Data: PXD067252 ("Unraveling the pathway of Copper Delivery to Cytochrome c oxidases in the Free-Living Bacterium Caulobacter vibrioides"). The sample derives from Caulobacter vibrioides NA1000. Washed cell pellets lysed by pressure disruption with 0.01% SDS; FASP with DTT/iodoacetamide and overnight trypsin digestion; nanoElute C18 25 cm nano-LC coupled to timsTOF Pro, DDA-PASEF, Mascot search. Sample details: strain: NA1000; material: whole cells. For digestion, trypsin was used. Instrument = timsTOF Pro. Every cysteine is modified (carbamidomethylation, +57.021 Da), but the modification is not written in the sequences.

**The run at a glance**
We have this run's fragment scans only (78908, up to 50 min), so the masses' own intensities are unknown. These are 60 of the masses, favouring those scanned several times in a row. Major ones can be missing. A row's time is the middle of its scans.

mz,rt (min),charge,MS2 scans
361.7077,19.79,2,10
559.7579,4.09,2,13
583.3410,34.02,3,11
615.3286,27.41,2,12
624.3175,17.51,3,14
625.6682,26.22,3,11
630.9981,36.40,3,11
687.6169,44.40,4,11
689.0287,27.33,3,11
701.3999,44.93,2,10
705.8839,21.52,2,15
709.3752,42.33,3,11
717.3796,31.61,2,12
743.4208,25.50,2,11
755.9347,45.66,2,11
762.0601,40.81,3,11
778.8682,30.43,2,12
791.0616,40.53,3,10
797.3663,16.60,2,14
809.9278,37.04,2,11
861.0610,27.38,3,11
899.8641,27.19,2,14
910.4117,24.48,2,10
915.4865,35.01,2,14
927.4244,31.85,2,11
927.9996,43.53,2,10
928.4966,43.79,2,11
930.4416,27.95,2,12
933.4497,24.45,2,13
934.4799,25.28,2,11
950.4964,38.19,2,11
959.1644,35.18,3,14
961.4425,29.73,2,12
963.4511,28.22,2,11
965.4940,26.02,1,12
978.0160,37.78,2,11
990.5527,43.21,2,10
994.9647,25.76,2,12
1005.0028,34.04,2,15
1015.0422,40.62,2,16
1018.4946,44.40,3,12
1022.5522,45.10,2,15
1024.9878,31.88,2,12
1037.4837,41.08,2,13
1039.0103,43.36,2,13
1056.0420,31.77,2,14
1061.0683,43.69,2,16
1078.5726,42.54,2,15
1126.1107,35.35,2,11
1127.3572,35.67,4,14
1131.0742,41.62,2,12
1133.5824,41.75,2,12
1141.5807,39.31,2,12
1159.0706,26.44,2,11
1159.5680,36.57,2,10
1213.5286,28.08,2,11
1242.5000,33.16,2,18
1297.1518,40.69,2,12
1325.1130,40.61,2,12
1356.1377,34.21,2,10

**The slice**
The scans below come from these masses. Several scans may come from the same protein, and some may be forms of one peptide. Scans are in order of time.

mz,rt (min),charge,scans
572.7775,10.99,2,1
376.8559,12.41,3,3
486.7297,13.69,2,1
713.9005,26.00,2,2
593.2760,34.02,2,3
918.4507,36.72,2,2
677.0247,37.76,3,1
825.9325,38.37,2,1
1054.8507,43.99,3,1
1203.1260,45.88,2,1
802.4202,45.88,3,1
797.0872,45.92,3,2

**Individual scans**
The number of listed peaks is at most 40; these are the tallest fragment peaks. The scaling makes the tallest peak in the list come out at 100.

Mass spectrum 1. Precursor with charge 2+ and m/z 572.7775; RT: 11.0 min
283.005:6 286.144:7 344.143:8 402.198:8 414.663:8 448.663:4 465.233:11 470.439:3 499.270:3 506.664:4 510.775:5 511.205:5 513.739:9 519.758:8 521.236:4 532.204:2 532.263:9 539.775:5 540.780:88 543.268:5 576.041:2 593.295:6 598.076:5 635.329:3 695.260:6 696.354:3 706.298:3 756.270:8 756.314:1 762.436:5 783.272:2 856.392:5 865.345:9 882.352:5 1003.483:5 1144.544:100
Assigned peaks:
465.233 b4
593.295 b5 +Q
540.780 prec-CH4SO(2+)
1144.544 prec
Top hit: RGNHQVM(ox)MR, probability 60% / RGNHQVMM(ox)R, probability 30%
Source protein: Aconitate hydratase (acnA, A0A0H3CE29)

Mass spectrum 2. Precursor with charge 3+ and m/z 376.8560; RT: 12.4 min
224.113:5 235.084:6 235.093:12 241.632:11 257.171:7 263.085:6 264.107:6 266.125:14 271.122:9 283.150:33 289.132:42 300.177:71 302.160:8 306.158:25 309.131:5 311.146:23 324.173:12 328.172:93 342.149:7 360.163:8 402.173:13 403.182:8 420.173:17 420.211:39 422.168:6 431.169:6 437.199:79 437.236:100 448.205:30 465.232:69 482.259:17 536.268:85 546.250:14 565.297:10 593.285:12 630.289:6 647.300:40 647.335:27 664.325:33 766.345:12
Assigned peaks:
306.158 y2 +MR
437.199 y3 +M
536.268 y4 +V
664.325 y5 +Q
328.172 b3 +RGN
465.232 b4 +H
593.285 b5 +Q
289.132 y2-NH3
420.173 y3-NH3
647.300 y5-NH3
311.146 b3-NH3
448.205 b4-NH3
224.113 b4-H2O(2+)
300.177 a3
437.236 a4
565.297 a5
266.125 internal HQ
309.131 internal GNH
Top hit: RGNHQVMMR, probability 99%
Source protein: Aconitate hydratase (acnA, A0A0H3CE29)

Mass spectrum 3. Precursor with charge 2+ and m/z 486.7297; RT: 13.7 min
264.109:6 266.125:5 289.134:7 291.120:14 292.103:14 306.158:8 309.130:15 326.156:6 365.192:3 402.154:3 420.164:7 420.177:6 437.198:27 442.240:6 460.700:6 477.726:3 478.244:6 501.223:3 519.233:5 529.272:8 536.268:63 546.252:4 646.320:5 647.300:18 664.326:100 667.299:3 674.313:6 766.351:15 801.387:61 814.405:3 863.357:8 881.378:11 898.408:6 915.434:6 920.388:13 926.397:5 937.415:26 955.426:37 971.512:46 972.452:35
Relative to scan 2, the neutral mass is about 156.10 Da lighter. Shared peaks include that scan's y2, y3, y4 and y5. Moved by the same mass: that scan's b4 to 309.130 (b3 here).
Assigned peaks:
306.158 y2 +MR
437.198 y3 +M
536.268 y4 +V
664.326 y5 +Q
801.387 y6 +H
915.434 y7 +N
309.130 b3 +GNH
667.299 b6 +QVM
289.134 y2-NH3
420.177 y3-NH3
647.300 y5-NH3
898.408 y7-NH3
291.120 b3-H2O
292.103 b3-NH3
420.164 b4-NH3
519.233 b5-NH3
477.726 prec-H2O(2+)
972.452 prec
266.125 internal HQ
365.192 internal HQV
Top hit: GNHQVMMR, probability 99%
Source protein: Aconitate hydratase (acnA, A0A0H3CE29)

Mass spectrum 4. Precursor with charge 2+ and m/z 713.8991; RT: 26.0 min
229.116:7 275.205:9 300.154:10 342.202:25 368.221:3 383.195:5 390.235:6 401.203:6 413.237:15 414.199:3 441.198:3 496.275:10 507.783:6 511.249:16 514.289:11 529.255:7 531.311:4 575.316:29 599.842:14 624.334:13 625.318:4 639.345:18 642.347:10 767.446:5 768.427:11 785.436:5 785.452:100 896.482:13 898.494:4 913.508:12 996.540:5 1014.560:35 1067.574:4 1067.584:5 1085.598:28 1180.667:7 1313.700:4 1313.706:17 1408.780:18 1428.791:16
Assigned peaks:
275.205 y2 +KK
390.235 y3 +D
575.316 y5 +GQ
785.452 y7 +PI
913.508 y8 +Q
1014.560 y9 +T
507.783 y9(2+)
1085.598 y10 +A
599.842 y11(2+) +L
1313.706 y12 +D
229.116 b2 +ID
342.202 b3 +L
413.237 b4 +A
514.289 b5 +T
642.347 b6 +Q
767.446 y7-H2O
768.427 y7-NH3
896.482 y8-NH3
996.540 y9-H2O
1067.584 y10-H2O
1180.667 y11-H2O
496.275 b5-H2O
624.334 b6-H2O
625.318 b6-NH3
300.154 internal DLA
401.203 internal DLAT
414.199 internal IGQD
511.249 internal PIGQD
639.345 internal PIGQDK
Top hit: IDLATQPIGQDKK, probability 99%
Source protein: Aconitate hydratase (acnA, A0A0H3CE29)

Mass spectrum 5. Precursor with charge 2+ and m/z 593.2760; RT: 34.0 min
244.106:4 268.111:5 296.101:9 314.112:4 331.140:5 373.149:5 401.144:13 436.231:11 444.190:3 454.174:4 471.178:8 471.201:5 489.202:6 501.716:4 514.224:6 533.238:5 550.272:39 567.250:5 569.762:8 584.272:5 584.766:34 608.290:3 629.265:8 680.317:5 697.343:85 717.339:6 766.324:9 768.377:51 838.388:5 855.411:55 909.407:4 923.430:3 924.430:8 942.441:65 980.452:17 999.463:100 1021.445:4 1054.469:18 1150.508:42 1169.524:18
Assigned peaks:
436.231 y3 +NFR
550.272 y4 +N
697.343 y5 +F
768.377 y6 +A
855.411 y7 +S
942.441 y8 +S
999.463 y9 +G
244.106 b2 +WG
331.140 b3 +S
489.202 b5 +SA
533.238 y4-NH3
680.317 y5-NH3
838.388 y7-NH3
924.430 y8-H2O
471.201 b5-H2O
584.272 prec-H2O(2+)
584.766 prec-NH3(2+)
Top hit: WGSSAFNNFR, probability 99%
Source protein: Aconitate hydratase (acnA, A0A0H3CE29)

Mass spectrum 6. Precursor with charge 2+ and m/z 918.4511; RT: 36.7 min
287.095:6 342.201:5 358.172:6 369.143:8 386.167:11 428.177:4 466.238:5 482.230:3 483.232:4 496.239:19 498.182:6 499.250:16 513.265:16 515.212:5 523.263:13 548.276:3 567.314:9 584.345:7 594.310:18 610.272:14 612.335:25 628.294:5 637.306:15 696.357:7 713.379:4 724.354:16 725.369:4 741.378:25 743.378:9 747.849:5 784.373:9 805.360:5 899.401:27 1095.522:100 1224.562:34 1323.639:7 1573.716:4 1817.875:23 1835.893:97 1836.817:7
Assigned peaks:
466.238 y4
523.263 y5 +G
637.306 y6 +N
784.373 y7 +F
899.401 y8 +D
1095.522 y10 +PV
1224.562 y11 +E
1323.639 y12 +V
747.849 y14(2+) +NG
805.360 y15(2+) +D
342.201 b3 +LID
513.265 b5 +NG
612.335 b6 +V
741.378 b7 +E
496.239 b5-NH3
724.354 b7-NH3
1573.716 b15-NH3
584.345 a6
713.379 a7
1835.893 prec
386.167 internal DNGV
Top hit: LIDNGVEPVDFNGYGAR, probability 99%
Source protein: Aconitate hydratase (acnA, A0A0H3CE29)

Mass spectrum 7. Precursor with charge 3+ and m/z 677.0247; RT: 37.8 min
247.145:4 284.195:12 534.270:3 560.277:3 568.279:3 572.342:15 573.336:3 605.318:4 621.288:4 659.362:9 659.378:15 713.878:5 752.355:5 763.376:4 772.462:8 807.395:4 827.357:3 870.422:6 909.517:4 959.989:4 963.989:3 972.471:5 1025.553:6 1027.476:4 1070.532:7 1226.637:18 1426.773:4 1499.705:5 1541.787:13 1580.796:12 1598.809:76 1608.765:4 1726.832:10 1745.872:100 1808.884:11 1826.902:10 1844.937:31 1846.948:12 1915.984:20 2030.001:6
Assigned peaks:
572.342 y6
659.378 y7 +S
772.462 y8 +I
909.517 y9 +H
1226.637 y12 +TTD
1426.773 y14 +SI
713.878 y14(2+)
1541.787 y15 +D
1598.809 y16 +G
1745.872 y17 +F
1844.937 y18 +V
1915.984 y19 +A
284.195 b3 +LAV
605.318 y12-NH3(2+)
1580.796 y16-H2O
1826.902 y18-H2O
247.145 internal VF
Top hit: LAVFGDSITTDHISPAGSIK, probability 99%
Source protein: Aconitate hydratase (acnA, A0A0H3CE29)

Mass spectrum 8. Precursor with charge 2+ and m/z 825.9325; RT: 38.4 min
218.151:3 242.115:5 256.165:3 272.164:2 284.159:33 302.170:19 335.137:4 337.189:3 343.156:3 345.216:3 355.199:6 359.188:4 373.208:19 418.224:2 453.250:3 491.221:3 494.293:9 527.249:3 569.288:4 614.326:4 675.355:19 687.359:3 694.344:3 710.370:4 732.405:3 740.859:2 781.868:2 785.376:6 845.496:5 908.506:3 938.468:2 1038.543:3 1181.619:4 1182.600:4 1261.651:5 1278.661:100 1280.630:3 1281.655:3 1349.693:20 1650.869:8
Assigned peaks:
218.151 y2 +AK
494.293 y4 +YL
710.370 y6 +TD
908.506 y8 +VV
1181.619 y11 +GSQ(deam)
1278.661 y12 +P
1349.693 y13 +A
675.355 y13(2+)
302.170 b3 +TSL
373.208 b4 +A
614.326 b7 +PGS
1261.651 y12-NH3
284.159 b3-H2O
355.199 b4-H2O
345.216 a4
1650.869 prec
242.115 internal PGS
Top hit: TSLAPGSQ(deam)VVTDYLAK, probability 95%
Source protein: Aconitate hydratase (acnA, A0A0H3CE29)

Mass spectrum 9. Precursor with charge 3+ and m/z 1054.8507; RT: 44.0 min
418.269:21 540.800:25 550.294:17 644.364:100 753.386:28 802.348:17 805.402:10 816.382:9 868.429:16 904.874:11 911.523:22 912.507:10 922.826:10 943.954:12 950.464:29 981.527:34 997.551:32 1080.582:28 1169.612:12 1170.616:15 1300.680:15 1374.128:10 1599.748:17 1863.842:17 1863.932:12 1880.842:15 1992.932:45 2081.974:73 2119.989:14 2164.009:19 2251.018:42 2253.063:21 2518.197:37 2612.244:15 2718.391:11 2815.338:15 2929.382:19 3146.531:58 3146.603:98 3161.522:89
Assigned peaks:
418.269 y4
644.364 y6 +PE
911.523 y9 +GPL
1169.612 y12 +GNS
2081.974 y20
2612.244 y25
550.294 b5
868.429 b8 +GFN
981.527 b9 +L
1080.582 b10 +V
540.800 b10(2+)
1300.680 b12 +GY
1992.932 b18
2164.009 b20 +GN
2251.018 b21 +S
2518.197 b24 +GPL
2815.338 b27 +PEA
1170.616 y12 13C
Top hit: HLDALGFNLVGYGCTTCIGNSGPLPEAISK via the M+1 peak, probability 85%
Source protein: Aconitate hydratase (acnA, A0A0H3CE29)

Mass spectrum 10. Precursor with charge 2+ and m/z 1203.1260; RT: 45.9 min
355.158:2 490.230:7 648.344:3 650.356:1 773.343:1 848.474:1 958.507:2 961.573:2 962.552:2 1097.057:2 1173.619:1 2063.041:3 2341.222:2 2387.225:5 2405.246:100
Assigned peaks:
648.344 y5
958.507 y18(2+)
2063.041 y19 +M(ox)
490.230 b5
773.343 b8 +PEG
Top hit: LTGAM(ox)PEGATATDLVLTVTQMLR, probability 60%
Source protein: Aconitate hydratase (acnA, A0A0H3CE29), if the peptide is right

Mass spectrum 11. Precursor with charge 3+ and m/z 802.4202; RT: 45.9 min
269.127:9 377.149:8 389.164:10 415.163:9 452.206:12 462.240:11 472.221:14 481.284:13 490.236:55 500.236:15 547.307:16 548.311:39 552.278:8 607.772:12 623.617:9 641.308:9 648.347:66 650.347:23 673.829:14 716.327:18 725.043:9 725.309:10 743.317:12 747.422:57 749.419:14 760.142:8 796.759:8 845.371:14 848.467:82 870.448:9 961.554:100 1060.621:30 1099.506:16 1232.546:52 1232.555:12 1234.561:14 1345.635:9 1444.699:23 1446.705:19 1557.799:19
Assigned peaks:
547.307 y4
648.347 y5 +T
747.422 y6 +V
848.467 y7 +T
961.554 y8 +L
481.284 y8(2+)
1060.621 y9 +V
490.236 b5
716.327 b7 +PE
1232.546 b13
1345.635 b14 +L
1444.699 b15 +V
1557.799 b16 +L
472.221 b5-H2O
1099.506 b12-H2O
462.240 a5
796.759 prec-NH3(3+)
377.149 internal TGAM(ox)
Top hit: LTGAM(ox)PEGATATDLVLTVTQMLR, probability 90%
Source protein: Aconitate hydratase (acnA, A0A0H3CE29)

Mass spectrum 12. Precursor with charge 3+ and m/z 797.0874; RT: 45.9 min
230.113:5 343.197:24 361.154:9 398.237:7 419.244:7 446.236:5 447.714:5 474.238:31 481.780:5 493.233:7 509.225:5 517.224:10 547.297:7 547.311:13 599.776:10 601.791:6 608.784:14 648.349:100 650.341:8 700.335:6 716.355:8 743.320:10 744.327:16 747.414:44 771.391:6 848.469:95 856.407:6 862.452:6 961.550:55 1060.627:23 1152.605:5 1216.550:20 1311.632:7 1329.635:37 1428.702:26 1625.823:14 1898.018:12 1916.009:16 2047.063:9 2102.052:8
Compared with scan 11, the neutral mass is about 16.00 Da lighter. The peaks in common include scan 11's y4, y5, y6, y7, y8 and y9. Moved by the same mass: scan 11's b5 to 474.238, b7 to 700.335, b13 to 1216.550, b14 to 1329.635, b15 to 1428.702.
Assigned peaks:
419.244 y3 +MLR
547.297 y4 +Q
648.349 y5 +T
747.414 y6 +V
848.469 y7 +T
961.550 y8 +L
1060.627 y9 +V
1916.009 y18
2047.063 y19 +M
343.197 b4
474.238 b5 +M
700.335 b7 +PE
1216.550 b13
1329.635 b14 +L
1428.702 b15 +V
2102.052 b21
1898.018 y18-H2O
1311.632 b14-H2O
230.113 internal TQ
361.154 internal TQM
Top hit: LTGAMPEGATATDLVLTVTQMLR, probability 99%
Source protein: Aconitate hydratase (acnA, A0A0H3CE29)

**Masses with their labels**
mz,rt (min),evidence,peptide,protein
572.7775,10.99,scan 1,RGNHQVM(ox)MR (site uncertain),acnA
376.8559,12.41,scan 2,RGNHQVMMR,acnA
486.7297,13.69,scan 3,GNHQVMMR,acnA
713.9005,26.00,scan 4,IDLATQPIGQDKK,acnA
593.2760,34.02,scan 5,WGSSAFNNFR,acnA
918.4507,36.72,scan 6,LIDNGVEPVDFNGYGAR,acnA
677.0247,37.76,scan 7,LAVFGDSITTDHISPAGSIK,acnA
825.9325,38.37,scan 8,TSLAPGSQ(deam)VVTDYLAK,acnA
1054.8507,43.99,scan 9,HLDALGFNLVGYGCTTCIGNSGPLPEAISK via the M+1 peak,acnA
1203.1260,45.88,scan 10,LTGAM(ox)PEGATATDLVLTVTQMLR (uncertain),"acnA, if the peptide is right"
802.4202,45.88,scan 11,LTGAM(ox)PEGATATDLVLTVTQMLR,acnA
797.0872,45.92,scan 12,LTGAMPEGATATDLVLTVTQMLR,acnA

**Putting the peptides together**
- Scans 1, 2, 3, 4, 5, 6, 7, 8, 9, 11 and 12: 9 peptides of Aconitate hydratase (acnA, A0A0H3CE29). These scans cover residues 164-173, 256-278, 468-483, 489-518, 567-579, 667-686 and 695-720 of its 895 residues. Scan 10 may belong here too.